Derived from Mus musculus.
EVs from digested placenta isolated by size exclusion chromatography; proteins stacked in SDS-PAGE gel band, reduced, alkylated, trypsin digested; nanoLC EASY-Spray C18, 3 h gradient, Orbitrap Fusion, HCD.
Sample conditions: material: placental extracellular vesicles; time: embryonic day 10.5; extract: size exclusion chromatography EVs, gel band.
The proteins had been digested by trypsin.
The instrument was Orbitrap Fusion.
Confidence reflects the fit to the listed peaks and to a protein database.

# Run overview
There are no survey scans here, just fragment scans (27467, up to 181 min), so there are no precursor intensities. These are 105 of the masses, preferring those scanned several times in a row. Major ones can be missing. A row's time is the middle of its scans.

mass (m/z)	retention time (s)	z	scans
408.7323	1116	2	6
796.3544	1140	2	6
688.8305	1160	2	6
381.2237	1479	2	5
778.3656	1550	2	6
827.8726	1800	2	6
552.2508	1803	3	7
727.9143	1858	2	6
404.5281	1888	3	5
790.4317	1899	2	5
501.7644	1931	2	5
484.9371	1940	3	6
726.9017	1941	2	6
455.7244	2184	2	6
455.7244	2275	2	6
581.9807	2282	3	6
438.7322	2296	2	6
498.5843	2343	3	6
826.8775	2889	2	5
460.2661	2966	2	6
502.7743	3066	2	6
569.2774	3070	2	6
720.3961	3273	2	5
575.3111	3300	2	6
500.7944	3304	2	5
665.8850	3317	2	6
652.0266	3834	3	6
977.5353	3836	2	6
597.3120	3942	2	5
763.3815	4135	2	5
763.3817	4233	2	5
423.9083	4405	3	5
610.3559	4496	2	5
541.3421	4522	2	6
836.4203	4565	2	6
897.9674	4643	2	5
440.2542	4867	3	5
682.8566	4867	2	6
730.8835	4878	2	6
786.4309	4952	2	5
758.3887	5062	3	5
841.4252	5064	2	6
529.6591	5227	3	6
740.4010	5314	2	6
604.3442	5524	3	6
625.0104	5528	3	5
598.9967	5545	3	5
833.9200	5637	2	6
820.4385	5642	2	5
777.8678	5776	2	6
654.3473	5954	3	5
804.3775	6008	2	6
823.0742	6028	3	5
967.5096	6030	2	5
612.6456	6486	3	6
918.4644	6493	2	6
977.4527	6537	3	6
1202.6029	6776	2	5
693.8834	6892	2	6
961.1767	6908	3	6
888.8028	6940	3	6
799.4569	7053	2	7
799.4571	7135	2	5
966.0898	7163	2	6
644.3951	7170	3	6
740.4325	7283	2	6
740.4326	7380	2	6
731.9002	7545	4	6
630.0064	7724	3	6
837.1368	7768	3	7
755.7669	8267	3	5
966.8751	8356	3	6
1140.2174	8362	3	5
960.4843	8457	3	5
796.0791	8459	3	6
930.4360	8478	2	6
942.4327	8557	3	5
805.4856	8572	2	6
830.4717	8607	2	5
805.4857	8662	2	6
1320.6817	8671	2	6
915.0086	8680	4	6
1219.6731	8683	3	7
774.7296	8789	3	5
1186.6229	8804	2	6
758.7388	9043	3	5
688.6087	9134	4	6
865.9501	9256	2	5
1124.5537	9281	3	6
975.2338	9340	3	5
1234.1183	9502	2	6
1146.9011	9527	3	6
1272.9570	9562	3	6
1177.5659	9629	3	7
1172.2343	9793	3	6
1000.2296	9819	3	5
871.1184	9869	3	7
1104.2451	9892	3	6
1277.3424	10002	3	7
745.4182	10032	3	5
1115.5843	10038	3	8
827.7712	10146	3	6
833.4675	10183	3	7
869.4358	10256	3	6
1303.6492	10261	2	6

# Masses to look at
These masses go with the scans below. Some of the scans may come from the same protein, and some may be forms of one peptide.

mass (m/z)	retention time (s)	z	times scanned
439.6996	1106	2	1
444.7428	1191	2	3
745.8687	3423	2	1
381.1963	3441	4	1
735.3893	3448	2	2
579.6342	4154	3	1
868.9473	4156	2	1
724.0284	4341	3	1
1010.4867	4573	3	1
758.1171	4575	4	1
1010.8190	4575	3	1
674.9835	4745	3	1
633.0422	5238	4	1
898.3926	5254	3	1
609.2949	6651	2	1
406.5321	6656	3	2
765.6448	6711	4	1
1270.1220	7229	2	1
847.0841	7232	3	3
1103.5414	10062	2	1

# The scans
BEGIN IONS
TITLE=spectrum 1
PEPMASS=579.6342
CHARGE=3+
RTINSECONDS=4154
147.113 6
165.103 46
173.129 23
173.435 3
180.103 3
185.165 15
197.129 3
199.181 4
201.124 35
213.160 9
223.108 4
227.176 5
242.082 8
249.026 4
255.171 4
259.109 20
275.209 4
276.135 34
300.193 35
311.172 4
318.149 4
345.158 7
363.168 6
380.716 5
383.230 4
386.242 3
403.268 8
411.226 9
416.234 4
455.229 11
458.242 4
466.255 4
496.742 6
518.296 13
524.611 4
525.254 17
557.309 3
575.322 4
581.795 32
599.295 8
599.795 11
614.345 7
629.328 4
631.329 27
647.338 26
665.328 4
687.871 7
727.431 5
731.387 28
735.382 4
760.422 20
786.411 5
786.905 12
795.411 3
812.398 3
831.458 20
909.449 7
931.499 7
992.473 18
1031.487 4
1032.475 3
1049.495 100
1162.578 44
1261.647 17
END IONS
Putative IDs:
  FQSIVIGC[+58.0055]ALEDQKK (prob. 0.90)
Peak identities: 147.113 is y1, 275.209 is y2, 403.268 is y3, 518.296 is y4, 647.338 is y5, 760.422 is y6, 380.716 is y6++, 831.458 is y7, 416.234 is y7++, 992.473 is y8, 496.742 is y8++, 1049.495 is y9, 525.254 is y9++, 1162.578 is y10, 581.795 is y10++, 1261.647 is y11, 631.329 is y11++, 687.871 is y12++, 731.387 is y13++, 795.411 is y14++, 276.135 is b2, 363.168 is b3, 575.322 is b5, 386.242 is y3-NH3, 629.328 is y5-H2O, 1031.487 is y9-H2O, 1032.475 is y9-NH3, 786.411 is y14-H2O++, 259.109 is b2-NH3, 345.158 is b3-H2O, 458.242 is b4-H2O, 557.309 is b5-H2O, 173.129 is int SI-CO, 185.165 is int IV-CO, 201.124 is int SI, 213.160 is int IV, 300.193 is int SIV

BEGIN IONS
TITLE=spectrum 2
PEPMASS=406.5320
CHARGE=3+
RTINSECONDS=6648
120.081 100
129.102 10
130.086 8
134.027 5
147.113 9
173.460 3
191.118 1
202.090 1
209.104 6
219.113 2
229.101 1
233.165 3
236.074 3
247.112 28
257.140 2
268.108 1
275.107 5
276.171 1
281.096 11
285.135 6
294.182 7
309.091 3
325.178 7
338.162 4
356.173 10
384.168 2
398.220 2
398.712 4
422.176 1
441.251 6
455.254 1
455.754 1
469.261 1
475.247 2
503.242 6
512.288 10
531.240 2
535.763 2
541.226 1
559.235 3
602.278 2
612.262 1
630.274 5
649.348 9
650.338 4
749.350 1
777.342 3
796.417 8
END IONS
Putative IDs:
  FC[+58.0055]LFHAFFK (prob. 0.90)
Peak identities: 147.113 is y1, 294.182 is y2, 441.251 is y3, 512.288 is y4, 649.348 is y5, 325.178 is y5++, 796.417 is y6, 398.712 is y6++, 455.254 is y7++, 535.763 is y8++, 309.091 is b2, 422.176 is b3, 777.342 is b6, 129.102 is y1-H2O, 130.086 is y1-NH3, 276.171 is y2-H2O, 281.096 is a2, 749.350 is a6, 191.118 is int AF-CO, 209.104 is int HA, 219.113 is int AF, 247.112 is int C[+58.0055]L-CO, 257.140 is int FH-CO, 275.107 is int C[+58.0055]L, 285.135 is int FH, 356.173 is int FHA, 398.220 is int LFH, 469.261 is int LFHA, 503.242 is int FHAF, 559.235 is int C[+58.0055]LFH, 120.081 is F immonium, 455.754 is y7++ isotope

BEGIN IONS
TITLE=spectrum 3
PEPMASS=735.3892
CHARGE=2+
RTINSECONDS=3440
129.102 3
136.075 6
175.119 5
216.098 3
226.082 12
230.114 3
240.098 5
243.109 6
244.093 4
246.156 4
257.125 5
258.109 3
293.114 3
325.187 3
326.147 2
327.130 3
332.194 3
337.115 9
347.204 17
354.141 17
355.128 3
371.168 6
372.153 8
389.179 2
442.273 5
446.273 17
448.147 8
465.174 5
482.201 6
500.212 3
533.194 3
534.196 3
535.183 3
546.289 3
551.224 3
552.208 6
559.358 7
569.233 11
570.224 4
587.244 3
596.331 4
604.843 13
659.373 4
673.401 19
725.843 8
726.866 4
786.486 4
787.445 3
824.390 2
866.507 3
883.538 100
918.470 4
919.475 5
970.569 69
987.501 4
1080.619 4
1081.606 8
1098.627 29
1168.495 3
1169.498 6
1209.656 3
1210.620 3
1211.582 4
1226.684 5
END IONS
Putative IDs:
  ENQQSPINIVTAR (prob. 0.99)
Peak identities: 175.119 is y1, 246.156 is y2, 347.204 is y3, 446.273 is y4, 559.358 is y5, 673.401 is y6, 786.486 is y7, 883.538 is y8, 442.273 is y8++, 970.569 is y9, 1098.627 is y10, 1226.684 is y11, 244.093 is b2, 372.153 is b3, 500.212 is b4, 587.244 is b5, 866.507 is y8-NH3, 1080.619 is y10-H2O, 1081.606 is y10-NH3, 1209.656 is y11-NH3, 604.843 is y11-H2O++, 226.082 is b2-H2O, 354.141 is b3-H2O, 355.128 is b3-NH3, 482.201 is b4-H2O, 569.233 is b5-H2O, 216.098 is a2, 243.109 is int NQ, 257.125 is int QQ, 325.187 is int PIN, 371.168 is int NQQ
Another precursor seems to contribute: QEYEMQLDVNAK [z=2] - 258.109 is b2, 332.194 is y3, 546.289 is y5, 659.373 is y6, 918.470 is y8

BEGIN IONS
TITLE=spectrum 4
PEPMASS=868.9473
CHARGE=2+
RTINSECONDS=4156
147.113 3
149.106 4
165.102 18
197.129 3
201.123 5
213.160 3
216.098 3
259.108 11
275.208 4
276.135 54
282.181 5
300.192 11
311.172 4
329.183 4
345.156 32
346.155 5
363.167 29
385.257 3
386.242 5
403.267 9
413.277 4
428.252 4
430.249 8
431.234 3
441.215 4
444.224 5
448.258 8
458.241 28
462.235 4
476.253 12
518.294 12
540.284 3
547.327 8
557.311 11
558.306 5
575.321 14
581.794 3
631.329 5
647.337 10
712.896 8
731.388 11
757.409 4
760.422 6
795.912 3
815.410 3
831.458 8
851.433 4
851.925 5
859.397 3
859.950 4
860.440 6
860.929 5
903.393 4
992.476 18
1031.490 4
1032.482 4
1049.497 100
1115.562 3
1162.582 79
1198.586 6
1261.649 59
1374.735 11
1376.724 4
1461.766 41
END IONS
Same neutral mass as scan 1, at another charge and at about the same time. Recurring here: scan 1's y7, y8, y9, y10, y10++, y11, y11++ and y13++.
Putative IDs:
  FQSIVIGC[+58.0055]ALEDQKK (prob. 0.90)
Peak identities: 147.113 is y1, 275.208 is y2, 403.267 is y3, 518.294 is y4, 647.337 is y5, 760.422 is y6, 831.458 is y7, 992.476 is y8, 1049.497 is y9, 1162.582 is y10, 581.794 is y10++, 1261.649 is y11, 631.329 is y11++, 1374.735 is y12, 1461.766 is y13, 731.388 is y13++, 276.135 is b2, 363.167 is b3, 476.253 is b4, 575.321 is b5, 385.257 is y3-H2O, 386.242 is y3-NH3, 1031.490 is y9-H2O, 259.108 is b2-NH3, 345.156 is b3-H2O, 458.241 is b4-H2O, 557.311 is b5-H2O, 448.258 is a4, 547.327 is a5, 859.950 is precursor-H2O++, 860.440 is precursor-NH3++, 201.123 is int SI, 213.160 is int IV, 216.098 is int QS, 282.181 is int SIV-H2O, 300.192 is int SIV, 311.172 is int QSI-H2O, 329.183 is int QSI, 413.277 is int SIVI, 428.252 is int QSIV, 346.155 is b3-H2O isotope, 558.306 is b5-H2O isotope, 860.929 is precursor-NH3++ isotope, 1032.482 is y9-H2O isotope

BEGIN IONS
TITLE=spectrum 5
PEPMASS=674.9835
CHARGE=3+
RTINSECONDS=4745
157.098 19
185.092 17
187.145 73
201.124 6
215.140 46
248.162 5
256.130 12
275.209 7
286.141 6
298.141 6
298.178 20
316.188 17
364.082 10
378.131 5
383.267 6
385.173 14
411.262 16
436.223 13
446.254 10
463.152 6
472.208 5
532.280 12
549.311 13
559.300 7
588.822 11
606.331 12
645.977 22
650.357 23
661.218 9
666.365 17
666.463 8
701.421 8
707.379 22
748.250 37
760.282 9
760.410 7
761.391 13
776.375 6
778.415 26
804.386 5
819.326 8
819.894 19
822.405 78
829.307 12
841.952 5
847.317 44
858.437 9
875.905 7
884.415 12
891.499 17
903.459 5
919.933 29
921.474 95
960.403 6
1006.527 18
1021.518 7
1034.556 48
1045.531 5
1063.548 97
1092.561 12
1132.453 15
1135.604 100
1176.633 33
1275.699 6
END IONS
Putative IDs:
  SPAESC[+58.0055]DVLGDIQTC[+58.0055]IKK (prob. 0.90)
Peak identities: 275.209 is y2, 549.311 is y4, 650.357 is y5, 778.415 is y6, 891.499 is y7, 446.254 is y7++, 1006.527 is y8, 1063.548 is y9, 532.280 is y9++, 1176.633 is y10, 588.822 is y10++, 1275.699 is y11, 776.375 is y13++, 819.894 is y14++, 884.415 is y15++, 919.933 is y16++, 645.977 is y17+++, 185.092 is b2, 256.130 is b3, 385.173 is b4, 472.208 is b5, 748.250 is b7, 847.317 is b8, 960.403 is b9, 1132.453 is b11, 760.410 is y6-H2O, 761.391 is y6-NH3, 1045.531 is y9-H2O, 875.905 is y15-NH3++, 829.307 is b8-H2O, 157.098 is a2, 819.326 is a8, 286.141 is int LGD, 298.141 is int PAE, 364.082 is int SC[+58.0055]D, 463.152 is int SC[+58.0055]DV, 661.218 is int PAESC[+58.0055]D
Another precursor seems to contribute: TLTIVDTGIGMTK [z=2] - 215.140 is b2, 248.162 is y2, 316.188 is b3, 436.223 is y4, 606.331 is y6, 707.379 is y7, 822.405 is y8, 921.474 is y9, 1034.556 is y10, 1135.604 is y11

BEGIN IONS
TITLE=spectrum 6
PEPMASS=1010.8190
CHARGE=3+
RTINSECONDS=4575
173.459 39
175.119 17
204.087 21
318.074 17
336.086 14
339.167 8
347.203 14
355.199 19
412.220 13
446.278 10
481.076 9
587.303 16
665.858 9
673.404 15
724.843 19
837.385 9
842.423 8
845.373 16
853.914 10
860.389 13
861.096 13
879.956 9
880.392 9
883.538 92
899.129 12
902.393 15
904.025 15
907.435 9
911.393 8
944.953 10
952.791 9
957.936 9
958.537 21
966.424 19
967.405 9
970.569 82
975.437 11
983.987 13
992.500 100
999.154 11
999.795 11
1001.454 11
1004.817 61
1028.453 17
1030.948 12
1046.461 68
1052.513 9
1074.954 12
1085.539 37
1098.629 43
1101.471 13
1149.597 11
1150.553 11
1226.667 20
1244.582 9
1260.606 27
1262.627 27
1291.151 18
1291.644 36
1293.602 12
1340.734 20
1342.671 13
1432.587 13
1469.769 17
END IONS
Putative IDs:
  SSC[+58.0055]LGPEKWPGAC[+58.0055]KENQQSPINIVTAR at M+1 (prob. 0.90)
Peak identities: 175.119 is y1, 347.203 is y3, 446.278 is y4, 673.404 is y6, 883.538 is y8, 970.569 is y9, 1098.629 is y10, 1226.667 is y11, 1340.734 is y12, 1469.769 is y13, 879.956 is y15++, 992.500 is y18++, 1085.539 is y19++, 1149.597 is y20++, 1262.627 is y22++, 1291.151 is y23++, 336.086 is b3, 860.389 is b8, 1046.461 is b9, 1432.587 is b13, 845.373 is b15++, 902.393 is b16++, 966.424 is b17++, 983.987 is y18-NH3++, 318.074 is b3-H2O, 1028.453 is b9-H2O, 1004.817 is precursor-NH3+++, 355.199 is int PEK, 412.220 is int GPEK, 1291.644 is y23++ isotope

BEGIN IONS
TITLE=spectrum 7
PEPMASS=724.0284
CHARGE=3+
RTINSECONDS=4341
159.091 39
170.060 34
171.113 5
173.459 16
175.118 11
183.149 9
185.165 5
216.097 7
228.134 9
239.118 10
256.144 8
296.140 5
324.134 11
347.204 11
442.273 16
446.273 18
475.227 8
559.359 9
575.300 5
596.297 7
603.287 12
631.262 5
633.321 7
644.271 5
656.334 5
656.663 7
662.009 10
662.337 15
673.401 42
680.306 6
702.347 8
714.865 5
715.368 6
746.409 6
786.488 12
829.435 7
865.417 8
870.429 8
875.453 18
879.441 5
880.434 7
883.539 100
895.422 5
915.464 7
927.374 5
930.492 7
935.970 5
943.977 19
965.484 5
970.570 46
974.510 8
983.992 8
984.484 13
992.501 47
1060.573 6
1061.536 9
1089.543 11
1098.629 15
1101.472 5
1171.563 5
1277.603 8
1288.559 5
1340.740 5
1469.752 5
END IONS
Relative to scan 3, the neutral mass is about 700.30 Da heavier. The peaks in common include that scan's y4, y5, y6, y7, y8, y8++, y9 and y10.
Putative IDs:
  WPGAC[+58.0055]KENQQSPINIVTAR (prob. 0.90)
Peak identities: 175.118 is y1, 347.204 is y3, 446.273 is y4, 559.359 is y5, 673.401 is y6, 786.488 is y7, 883.539 is y8, 442.273 is y8++, 970.570 is y9, 1098.629 is y10, 1340.740 is y12, 915.464 is y16++, 943.977 is y17++, 992.501 is y18++, 662.009 is y18+++, 644.271 is b11++, 983.992 is y18-NH3++, 927.374 is b8-NH3, 256.144 is a2, 216.097 is int QS, 228.134 is int IN, 159.091 is W immonium, 662.337 is y18+++ isotope, 984.484 is y18-NH3++ isotope

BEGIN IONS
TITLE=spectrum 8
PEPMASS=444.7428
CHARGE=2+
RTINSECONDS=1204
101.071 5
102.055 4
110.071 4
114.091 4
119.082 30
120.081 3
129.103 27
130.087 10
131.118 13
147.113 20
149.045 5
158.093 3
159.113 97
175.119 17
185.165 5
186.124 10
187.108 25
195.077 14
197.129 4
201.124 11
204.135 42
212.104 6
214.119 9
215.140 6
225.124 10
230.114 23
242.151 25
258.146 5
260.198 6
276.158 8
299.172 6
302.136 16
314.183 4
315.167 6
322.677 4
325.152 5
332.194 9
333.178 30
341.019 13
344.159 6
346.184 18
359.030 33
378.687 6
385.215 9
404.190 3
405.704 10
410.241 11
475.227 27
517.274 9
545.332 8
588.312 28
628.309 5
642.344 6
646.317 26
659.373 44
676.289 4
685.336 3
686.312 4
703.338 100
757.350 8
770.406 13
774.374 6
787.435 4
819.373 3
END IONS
Putative IDs:
  GGAASLVEGK (prob. 0.90)
  TQNVLGEK (prob. 0.05)
More than one sequence is compatible with the scan.
Peak identities under the best match: 147.113 is y1, 204.135 is y2, 333.178 is y3, 545.332 is y5, 344.159 is b5, 129.103 is y1-H2O, 130.087 is y1-NH3, 186.124 is y2-H2O, 187.108 is y2-NH3, 315.167 is y3-H2O, 158.093 is a3, 102.055 is E immonium

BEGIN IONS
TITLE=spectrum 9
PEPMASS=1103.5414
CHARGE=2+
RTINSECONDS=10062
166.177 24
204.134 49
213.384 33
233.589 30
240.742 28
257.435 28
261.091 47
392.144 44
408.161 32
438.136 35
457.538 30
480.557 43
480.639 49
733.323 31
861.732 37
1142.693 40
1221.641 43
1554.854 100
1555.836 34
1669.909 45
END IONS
Putative IDs:
  VC[+58.0055]FEDPEWEQLITQLLGK (prob. 0.90)
Peak identities: 204.134 is y2, 1142.693 is y10, 1554.854 is y13, 1669.909 is y14, 261.091 is b2, 408.161 is b3, 392.144 is int FED, 438.136 is int C[+58.0055]FE, 1555.836 is y13 isotope

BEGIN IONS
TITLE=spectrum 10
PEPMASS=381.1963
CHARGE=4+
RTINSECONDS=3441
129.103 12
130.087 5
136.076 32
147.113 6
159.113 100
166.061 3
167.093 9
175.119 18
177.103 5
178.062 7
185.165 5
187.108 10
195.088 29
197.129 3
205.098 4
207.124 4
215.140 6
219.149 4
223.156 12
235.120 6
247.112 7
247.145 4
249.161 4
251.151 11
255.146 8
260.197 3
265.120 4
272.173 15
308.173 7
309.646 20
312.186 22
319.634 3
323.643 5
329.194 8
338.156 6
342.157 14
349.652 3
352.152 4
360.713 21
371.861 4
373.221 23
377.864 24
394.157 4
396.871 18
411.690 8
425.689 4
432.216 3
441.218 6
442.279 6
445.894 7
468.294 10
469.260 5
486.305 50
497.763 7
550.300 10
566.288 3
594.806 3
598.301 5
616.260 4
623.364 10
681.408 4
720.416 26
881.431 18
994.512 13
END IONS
Putative IDs:
  SVFGHIC[+58.0055]PHLTPR (prob. 0.90)
Peak identities: 175.119 is y1, 272.173 is y2, 373.221 is y3, 486.305 is y4, 623.364 is y5, 312.186 is y5++, 720.416 is y6, 360.713 is y6++, 881.431 is y7, 441.218 is y7++, 994.512 is y8, 497.763 is y8++, 566.288 is y9++, 377.864 is y9+++, 594.806 is y10++, 396.871 is y10+++, 445.894 is y11+++, 187.108 is b2, 255.146 is y2-NH3, 468.294 is y4-H2O, 432.216 is y7-H2O++, 159.113 is a2, 167.093 is int GH-CO, 177.103 is int FG-CO, 195.088 is int GH, 197.129 is int LT-H2O, 205.098 is int FG, 207.124 is int PH-CO, 215.140 is int LT, 219.149 is int VF-CO, 223.156 is int HI-CO, 235.120 is int PH, 247.145 is int VF, 251.151 is int HI, 308.173 is int GHI, 342.157 is int FGH

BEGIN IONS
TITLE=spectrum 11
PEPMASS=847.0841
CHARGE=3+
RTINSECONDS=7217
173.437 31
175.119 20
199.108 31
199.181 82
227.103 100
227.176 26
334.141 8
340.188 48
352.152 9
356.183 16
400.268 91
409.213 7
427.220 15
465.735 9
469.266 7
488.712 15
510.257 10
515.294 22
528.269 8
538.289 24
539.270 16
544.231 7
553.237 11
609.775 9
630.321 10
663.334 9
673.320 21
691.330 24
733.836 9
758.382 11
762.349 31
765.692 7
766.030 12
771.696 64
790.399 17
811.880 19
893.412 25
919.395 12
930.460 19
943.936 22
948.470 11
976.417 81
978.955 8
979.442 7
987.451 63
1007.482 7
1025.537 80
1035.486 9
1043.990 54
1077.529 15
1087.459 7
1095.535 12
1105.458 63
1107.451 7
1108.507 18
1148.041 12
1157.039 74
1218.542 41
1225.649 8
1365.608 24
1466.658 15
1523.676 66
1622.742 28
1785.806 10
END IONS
Putative IDs:
  IIPEISTYVGTFLEGC[+58.0055]QDDPKR (prob. 0.90)
Peak identities: 175.119 is y1, 400.268 is y3, 515.294 is y4, 630.321 is y5, 758.382 is y6, 919.395 is y7, 976.417 is y8, 488.712 is y8++, 1105.458 is y9, 553.237 is y9++, 1218.542 is y10, 609.775 is y10++, 1365.608 is y11, 1466.658 is y12, 733.836 is y12++, 1523.676 is y13, 762.349 is y13++, 1622.742 is y14, 811.880 is y14++, 1785.806 is y15, 893.412 is y15++, 943.936 is y16++, 987.451 is y17++, 1043.990 is y18++, 1108.507 is y19++, 1157.039 is y20++, 771.696 is y20+++, 227.176 is b2, 1087.459 is y9-H2O, 544.231 is y9-H2O++, 1035.486 is y18-NH3++, 1148.041 is y20-H2O++, 199.181 is a2, 199.108 is int PE-CO, 227.103 is int PE, 334.141 is int STY-H2O, 340.188 is int IPE, 352.152 is int STY, 427.220 is int PEIS, 528.269 is int PEIST, 691.330 is int PEISTY

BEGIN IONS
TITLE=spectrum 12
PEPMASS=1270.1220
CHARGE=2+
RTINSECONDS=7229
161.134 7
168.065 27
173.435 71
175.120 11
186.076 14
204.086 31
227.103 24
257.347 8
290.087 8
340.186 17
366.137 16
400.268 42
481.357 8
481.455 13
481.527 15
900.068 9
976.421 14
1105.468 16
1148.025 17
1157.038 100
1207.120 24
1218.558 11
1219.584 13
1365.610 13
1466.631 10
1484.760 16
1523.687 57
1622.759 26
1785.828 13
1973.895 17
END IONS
The same neutral mass as scan 11, in a different charge state and at about the same time. The peaks in common include that scan's y8, y9, y10, y11, y13, y14, y15 and y20++.
Putative IDs:
  IIPEISTYVGTFLEGC[+58.0055]QDDPKR (prob. 0.90)
Peak identities: 175.120 is y1, 400.268 is y3, 976.421 is y8, 1105.468 is y9, 1218.558 is y10, 1365.610 is y11, 1523.687 is y13, 1622.759 is y14, 1785.828 is y15, 1973.895 is y17, 1157.038 is y20++, 1148.025 is y20-H2O++, 227.103 is int PE, 290.087 is int C[+58.0055]Q, 340.186 is int IPE

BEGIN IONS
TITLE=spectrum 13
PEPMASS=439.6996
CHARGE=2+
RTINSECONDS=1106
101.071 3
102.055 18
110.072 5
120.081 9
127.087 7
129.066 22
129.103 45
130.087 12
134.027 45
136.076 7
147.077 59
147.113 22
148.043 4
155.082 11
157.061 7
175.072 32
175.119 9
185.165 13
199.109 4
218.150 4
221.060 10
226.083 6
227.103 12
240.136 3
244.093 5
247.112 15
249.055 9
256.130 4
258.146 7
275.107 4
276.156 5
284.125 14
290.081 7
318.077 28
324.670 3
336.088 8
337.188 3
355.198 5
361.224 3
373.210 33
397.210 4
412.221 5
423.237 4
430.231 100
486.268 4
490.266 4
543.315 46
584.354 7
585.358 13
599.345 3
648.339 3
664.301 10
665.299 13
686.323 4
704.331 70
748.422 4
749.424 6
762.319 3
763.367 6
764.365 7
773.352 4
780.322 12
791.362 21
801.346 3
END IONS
Putative IDs:
  SSC[+58.0055]LGPEK (prob. 0.90)
Peak identities: 147.113 is y1, 276.156 is y2, 373.210 is y3, 430.231 is y4, 543.315 is y5, 704.331 is y6, 791.362 is y7, 175.072 is b2, 336.088 is b3, 129.103 is y1-H2O, 130.087 is y1-NH3, 258.146 is y2-H2O, 355.198 is y3-H2O, 412.221 is y4-H2O, 686.323 is y6-H2O, 773.352 is y7-H2O, 157.061 is b2-H2O, 318.077 is b3-H2O, 147.077 is a2, 127.087 is int GP-CO, 155.082 is int GP, 199.109 is int PE-CO, 221.060 is int SC[+58.0055]-CO, 227.103 is int PE, 247.112 is int C[+58.0055]L-CO, 249.055 is int SC[+58.0055], 275.107 is int C[+58.0055]L, 284.125 is int GPE, 397.210 is int LGPE, 102.055 is E immonium

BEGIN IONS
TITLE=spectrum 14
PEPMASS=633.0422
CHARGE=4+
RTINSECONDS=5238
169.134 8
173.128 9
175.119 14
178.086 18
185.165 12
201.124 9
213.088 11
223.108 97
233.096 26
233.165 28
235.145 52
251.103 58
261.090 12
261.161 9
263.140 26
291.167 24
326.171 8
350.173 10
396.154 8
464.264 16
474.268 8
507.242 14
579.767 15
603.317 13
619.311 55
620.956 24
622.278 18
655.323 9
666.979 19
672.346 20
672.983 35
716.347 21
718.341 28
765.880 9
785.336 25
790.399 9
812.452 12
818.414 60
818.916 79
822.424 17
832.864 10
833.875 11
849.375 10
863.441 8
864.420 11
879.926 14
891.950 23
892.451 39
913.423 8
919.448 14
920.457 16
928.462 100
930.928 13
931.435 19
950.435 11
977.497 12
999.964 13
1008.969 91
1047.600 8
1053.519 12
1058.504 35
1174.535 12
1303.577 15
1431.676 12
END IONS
Putative IDs:
  YSYVC[+58.0055]PDLVKEFNKYDTDGSK (prob. 0.90)
Peak identities: 291.167 is y3, 507.242 is y5, 622.278 is y6, 785.336 is y7, 913.423 is y8, 1174.535 is y10, 1303.577 is y11, 1431.676 is y12, 716.347 is y12++, 765.880 is y13++, 822.424 is y14++, 879.926 is y15++, 928.462 is y16++, 619.311 is y16+++, 1008.969 is y17++, 672.983 is y17+++, 1058.504 is y18++, 251.103 is b2, 919.448 is y16-H2O++, 999.964 is y17-H2O++, 233.096 is b2-H2O, 396.154 is b3-H2O, 223.108 is a2, 213.088 is int PD, 235.145 is int YV-CO, 261.090 is int VC[+58.0055], 263.140 is int YV, 326.171 is int PDL, 350.173 is int SYV

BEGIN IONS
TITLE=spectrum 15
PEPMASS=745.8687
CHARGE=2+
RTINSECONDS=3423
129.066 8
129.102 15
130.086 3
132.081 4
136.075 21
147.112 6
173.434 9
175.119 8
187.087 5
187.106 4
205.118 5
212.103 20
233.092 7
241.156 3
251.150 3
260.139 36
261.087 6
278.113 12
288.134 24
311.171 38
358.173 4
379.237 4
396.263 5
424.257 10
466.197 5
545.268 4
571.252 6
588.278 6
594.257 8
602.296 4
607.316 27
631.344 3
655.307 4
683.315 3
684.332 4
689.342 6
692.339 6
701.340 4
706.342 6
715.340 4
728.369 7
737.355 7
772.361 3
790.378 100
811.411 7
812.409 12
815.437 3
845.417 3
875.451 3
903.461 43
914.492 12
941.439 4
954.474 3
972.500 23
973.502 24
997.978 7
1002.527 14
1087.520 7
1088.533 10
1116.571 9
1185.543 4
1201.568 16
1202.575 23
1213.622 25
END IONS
Putative IDs:
  YNPNVLPVQC[+58.0055]TGK (prob. 0.90)
Peak identities: 147.112 is y1, 466.197 is y4, 594.257 is y5, 790.378 is y7, 903.461 is y8, 1002.527 is y9, 1116.571 is y10, 1213.622 is y11, 607.316 is y11++, 278.113 is b2, 588.278 is b5, 129.102 is y1-H2O, 130.086 is y1-NH3, 187.106 is y2-NH3, 772.361 is y7-H2O, 261.087 is b2-NH3, 571.252 is b5-NH3, 684.332 is b6-NH3, 737.355 is precursor-NH3++, 212.103 is int NP, 311.171 is int PNV, 424.257 is int PNVL, 136.075 is Y immonium

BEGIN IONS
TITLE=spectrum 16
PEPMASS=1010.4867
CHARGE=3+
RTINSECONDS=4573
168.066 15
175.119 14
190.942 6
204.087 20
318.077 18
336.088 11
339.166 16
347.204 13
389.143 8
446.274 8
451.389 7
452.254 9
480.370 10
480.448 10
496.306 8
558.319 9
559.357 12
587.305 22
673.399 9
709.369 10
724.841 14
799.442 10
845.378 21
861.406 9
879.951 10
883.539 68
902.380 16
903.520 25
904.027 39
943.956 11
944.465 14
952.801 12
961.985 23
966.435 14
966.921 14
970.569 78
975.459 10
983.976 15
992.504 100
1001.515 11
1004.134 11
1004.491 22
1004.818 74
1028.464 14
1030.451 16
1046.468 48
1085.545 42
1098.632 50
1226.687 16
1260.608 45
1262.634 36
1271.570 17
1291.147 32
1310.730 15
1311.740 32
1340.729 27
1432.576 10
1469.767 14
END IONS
Compared with scan 7, this peptide measures about 859.37 Da heavier. Shared peaks include that scan's y4, y5, y6, y8, y9, y10, y12 and y18++.
Putative IDs:
  SSC[+58.0055]LGPEKWPGAC[+58.0055]KENQQSPINIVTAR (prob. 0.90)
Peak identities: 175.119 is y1, 347.204 is y3, 446.274 is y4, 559.357 is y5, 673.399 is y6, 883.539 is y8, 970.569 is y9, 1098.632 is y10, 1226.687 is y11, 1340.729 is y12, 1469.767 is y13, 799.442 is y14++, 879.951 is y15++, 992.504 is y18++, 1085.545 is y19++, 1262.634 is y22++, 1291.147 is y23++, 336.088 is b3, 1046.468 is b9, 1271.570 is b12, 1432.576 is b13, 845.378 is b15++, 902.380 is b16++, 966.435 is b17++, 1030.451 is b18++, 983.976 is y18-NH3++, 318.077 is b3-H2O, 1028.464 is b9-H2O, 1004.491 is precursor-H2O+++, 1004.818 is precursor-NH3+++, 966.921 is b17++ isotope

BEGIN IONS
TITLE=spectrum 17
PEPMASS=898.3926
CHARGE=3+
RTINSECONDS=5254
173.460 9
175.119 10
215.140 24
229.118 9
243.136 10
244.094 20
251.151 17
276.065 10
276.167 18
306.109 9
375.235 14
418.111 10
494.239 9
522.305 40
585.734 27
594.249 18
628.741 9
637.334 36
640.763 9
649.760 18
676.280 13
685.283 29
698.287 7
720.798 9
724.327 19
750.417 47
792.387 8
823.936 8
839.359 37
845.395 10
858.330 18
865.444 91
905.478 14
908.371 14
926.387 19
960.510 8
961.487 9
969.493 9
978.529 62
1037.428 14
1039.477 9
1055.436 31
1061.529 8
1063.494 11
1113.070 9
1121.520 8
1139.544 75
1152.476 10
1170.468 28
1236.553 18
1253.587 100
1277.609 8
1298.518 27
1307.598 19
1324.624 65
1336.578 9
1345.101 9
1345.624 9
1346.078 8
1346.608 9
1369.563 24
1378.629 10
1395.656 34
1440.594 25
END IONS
Putative IDs:
  LHGADTEDSEDQAANC[+58.0055]LDLDFVTR (prob. 0.90)
Peak identities: 175.119 is y1, 276.167 is y2, 375.235 is y3, 522.305 is y4, 637.334 is y5, 750.417 is y6, 865.444 is y7, 978.529 is y8, 1139.544 is y9, 1253.587 is y10, 1324.624 is y11, 1395.656 is y12, 251.151 is b2, 494.239 is b5, 724.327 is b7, 839.359 is b8, 926.387 is b9, 1055.436 is b10, 1170.468 is b11, 585.734 is b11++, 1298.518 is b12, 649.760 is b12++, 1369.563 is b13, 685.283 is b13++, 1440.594 is b14, 720.798 is b14++, 858.330 is b16++, 960.510 is y8-H2O, 1236.553 is y10-NH3, 1307.598 is y11-NH3, 1378.629 is y12-NH3, 908.371 is b9-H2O, 1037.428 is b10-H2O, 640.763 is b12-H2O++, 676.280 is b13-H2O++, 229.118 is int LD, 244.094 is int DQ, 276.065 is int NC[+58.0055]

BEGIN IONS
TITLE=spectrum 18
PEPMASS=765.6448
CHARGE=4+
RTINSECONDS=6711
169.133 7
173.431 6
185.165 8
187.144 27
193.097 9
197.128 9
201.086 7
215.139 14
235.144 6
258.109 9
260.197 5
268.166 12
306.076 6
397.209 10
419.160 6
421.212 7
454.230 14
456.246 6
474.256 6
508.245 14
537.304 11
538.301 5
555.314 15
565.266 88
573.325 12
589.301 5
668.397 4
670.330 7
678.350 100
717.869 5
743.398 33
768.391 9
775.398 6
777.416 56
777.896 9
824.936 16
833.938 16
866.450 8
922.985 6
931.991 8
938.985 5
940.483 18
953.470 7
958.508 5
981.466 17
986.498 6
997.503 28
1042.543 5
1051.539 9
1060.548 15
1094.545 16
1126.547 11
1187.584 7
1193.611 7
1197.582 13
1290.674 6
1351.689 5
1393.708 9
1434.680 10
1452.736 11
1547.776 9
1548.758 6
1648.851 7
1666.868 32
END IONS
Putative IDs:
  TLTGTVIDSGDGVTHVIPVAEGYVIGSC[+58.0055]IK (prob. 0.90)
Peak identities: 260.197 is y2, 421.212 is y3, 508.245 is y4, 565.266 is y5, 678.350 is y6, 777.416 is y7, 940.483 is y8, 997.503 is y9, 1126.547 is y10, 1197.582 is y11, 1393.708 is y13, 1187.584 is y23++, 215.139 is b2, 474.256 is b5, 573.325 is b6, 1666.868 is b17, 833.938 is b17++, 931.991 is b19++, 197.128 is b2-H2O, 456.246 is b5-H2O, 555.314 is b6-H2O, 668.397 is b7-H2O, 768.391 is b16-H2O++, 1648.851 is b17-H2O, 824.936 is b17-H2O++, 922.985 is b19-H2O++, 958.508 is b20-H2O++, 1051.539 is b22-H2O++, 187.144 is a2, 201.086 is int AE, 258.109 is int AEG, 268.166 is int PVA, 306.076 is int GSC[+58.0055], 397.209 is int PVAE, 419.160 is int IGSC[+58.0055], 454.230 is int PVAEG

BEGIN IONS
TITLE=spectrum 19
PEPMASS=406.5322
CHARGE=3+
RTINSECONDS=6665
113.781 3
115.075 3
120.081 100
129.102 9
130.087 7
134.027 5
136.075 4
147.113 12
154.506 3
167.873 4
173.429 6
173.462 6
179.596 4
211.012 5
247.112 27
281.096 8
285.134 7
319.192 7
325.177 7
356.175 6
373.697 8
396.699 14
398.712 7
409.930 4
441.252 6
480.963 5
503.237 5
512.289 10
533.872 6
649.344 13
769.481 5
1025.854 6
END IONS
Same precursor as scan 2 and at about the same time. The peaks in common include scan 2's y1, y3, y4, y5, y5++ and y6++.
Putative IDs:
  FC[+58.0055]LFHAFFK (prob. 0.90)
Peak identities: 147.113 is y1, 441.252 is y3, 512.289 is y4, 649.344 is y5, 325.177 is y5++, 398.712 is y6++, 129.102 is y1-H2O, 130.087 is y1-NH3, 281.096 is a2, 285.134 is int FH, 356.175 is int FHA, 503.237 is int FHAF, 120.081 is F immonium

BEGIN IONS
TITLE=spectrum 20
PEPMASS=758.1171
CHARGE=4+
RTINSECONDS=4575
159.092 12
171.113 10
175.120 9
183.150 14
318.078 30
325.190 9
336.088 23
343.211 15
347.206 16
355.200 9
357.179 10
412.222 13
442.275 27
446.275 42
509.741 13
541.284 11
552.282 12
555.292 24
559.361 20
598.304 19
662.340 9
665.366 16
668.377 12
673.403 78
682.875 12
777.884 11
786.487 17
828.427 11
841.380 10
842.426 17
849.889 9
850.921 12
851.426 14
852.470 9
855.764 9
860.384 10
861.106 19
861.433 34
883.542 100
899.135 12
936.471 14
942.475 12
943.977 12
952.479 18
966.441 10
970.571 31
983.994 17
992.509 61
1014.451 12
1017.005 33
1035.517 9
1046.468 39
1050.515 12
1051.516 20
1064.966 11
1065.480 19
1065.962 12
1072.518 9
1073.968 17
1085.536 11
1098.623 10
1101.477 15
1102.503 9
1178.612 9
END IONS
Same neutral mass as scan 16, in a different charge state and at about the same time. Shared peaks include scan 16's y4, y5, y6, y8, y9, y10, y18++ and y19++.
Putative IDs:
  SSC[+58.0055]LGPEKWPGAC[+58.0055]KENQQSPINIVTAR (prob. 0.90)
Peak identities: 175.120 is y1, 347.206 is y3, 446.275 is y4, 559.361 is y5, 673.403 is y6, 786.487 is y7, 883.542 is y8, 442.275 is y8++, 970.571 is y9, 1098.623 is y10, 943.977 is y17++, 992.509 is y18++, 1085.536 is y19++, 861.106 is y23+++, 336.088 is b3, 860.384 is b8, 1046.468 is b9, 1073.968 is b19++, 983.994 is y18-NH3++, 318.078 is b3-H2O, 1064.966 is b19-H2O++, 171.113 is int LG, 325.190 is int PIN, 355.200 is int PEK, 412.222 is int GPEK, 541.284 is int PEKW, 159.092 is W immonium, 861.433 is y23+++ isotope, 1065.480 is b19-H2O++ isotope

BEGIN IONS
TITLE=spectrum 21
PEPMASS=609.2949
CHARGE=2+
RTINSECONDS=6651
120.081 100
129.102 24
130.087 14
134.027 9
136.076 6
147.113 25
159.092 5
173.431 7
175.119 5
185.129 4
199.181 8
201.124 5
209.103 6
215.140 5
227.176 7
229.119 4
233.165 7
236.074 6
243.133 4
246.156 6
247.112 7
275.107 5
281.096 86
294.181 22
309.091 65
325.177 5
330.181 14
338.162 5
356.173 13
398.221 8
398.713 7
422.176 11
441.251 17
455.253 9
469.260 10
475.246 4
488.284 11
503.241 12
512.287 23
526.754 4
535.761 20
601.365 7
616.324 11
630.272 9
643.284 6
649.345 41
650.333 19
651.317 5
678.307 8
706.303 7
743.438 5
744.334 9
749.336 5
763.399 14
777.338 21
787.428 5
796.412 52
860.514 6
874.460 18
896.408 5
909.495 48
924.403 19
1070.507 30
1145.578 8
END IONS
The same neutral mass as scan 19, in a different charge state and at about the same time. Shared peaks include that scan's y1, y3, y4, y5, y5++ and y6++.
Putative IDs:
  FC[+58.0055]LFHAFFK (prob. 0.90)
Peak identities: 147.113 is y1, 294.181 is y2, 441.251 is y3, 512.287 is y4, 649.345 is y5, 325.177 is y5++, 796.412 is y6, 398.713 is y6++, 909.495 is y7, 455.253 is y7++, 1070.507 is y8, 535.761 is y8++, 309.091 is b2, 422.176 is b3, 706.303 is b5, 777.338 is b6, 924.403 is b7, 129.102 is y1-H2O, 130.087 is y1-NH3, 281.096 is a2, 678.307 is a5, 749.336 is a6, 896.408 is a7, 209.103 is int HA, 247.112 is int C[+58.0055]L-CO, 275.107 is int C[+58.0055]L, 356.173 is int FHA, 398.221 is int LFH, 469.260 is int LFHA, 503.241 is int FHAF, 120.081 is F immonium

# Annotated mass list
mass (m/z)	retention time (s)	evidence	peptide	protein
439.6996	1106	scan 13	SSC[+58.0055]LGPEK	Ca4
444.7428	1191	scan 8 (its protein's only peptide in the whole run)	GGAASLVEGK	Uncharacterized protein (Q6R5F5) (rests on one peptide)
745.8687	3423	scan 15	YNPNVLPVQC[+58.0055]TGK	Atp1b1
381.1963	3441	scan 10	SVFGHIC[+58.0055]PHLTPR	Mybbp1a
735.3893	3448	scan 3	ENQQSPINIVTAR	Ca4
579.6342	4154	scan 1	FQSIVIGC[+58.0055]ALEDQKK	Bag2
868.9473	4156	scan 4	FQSIVIGC[+58.0055]ALEDQKK	Bag2
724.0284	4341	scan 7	WPGAC[+58.0055]KENQQSPINIVTAR	Ca4
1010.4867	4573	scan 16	SSC[+58.0055]LGPEKWPGAC[+58.0055]KENQQSPINIVTAR	Ca4
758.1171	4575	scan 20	SSC[+58.0055]LGPEKWPGAC[+58.0055]KENQQSPINIVTAR	Ca4
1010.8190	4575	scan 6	SSC[+58.0055]LGPEKWPGAC[+58.0055]KENQQSPINIVTAR at M+1	Ca4
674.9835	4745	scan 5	SPAESC[+58.0055]DVLGDIQTC[+58.0055]IKK	Mybbp1a
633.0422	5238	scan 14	YSYVC[+58.0055]PDLVKEFNKYDTDGSK	Actr3
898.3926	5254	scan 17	LHGADTEDSEDQAANC[+58.0055]LDLDFVTR	Mybbp1a
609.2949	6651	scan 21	FC[+58.0055]LFHAFFK	Mybbp1a
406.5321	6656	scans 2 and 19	FC[+58.0055]LFHAFFK	Mybbp1a
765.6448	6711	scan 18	TLTGTVIDSGDGVTHVIPVAEGYVIGSC[+58.0055]IK	Actr3
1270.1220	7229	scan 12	IIPEISTYVGTFLEGC[+58.0055]QDDPKR	Mybbp1a
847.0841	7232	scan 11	IIPEISTYVGTFLEGC[+58.0055]QDDPKR	Mybbp1a
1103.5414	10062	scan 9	VC[+58.0055]FEDPEWEQLITQLLGK	Mybbp1a

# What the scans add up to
- Scans 2, 5, 9, 10, 11, 12, 17, 19 and 21: 6 peptides of Myb-binding protein 1A (Mybbp1a, Q7TPV4). These scans cover residues 346-367, 476-484, 607-624, 670-682, 948-971 and 1042-1059 of its 1344 residues.
- Scans 3, 6, 7, 13, 16 and 20: 4 peptides of Carbonic anhydrase 4 (Ca4, Q64444). These scans cover residues 33-59 of its 305 residues.
- Scans 14 and 18: 2 peptides of Actin-related protein 3 (Actr3, Q99JY9). These scans cover residues 162-191 and 231-251 of its 418 residues.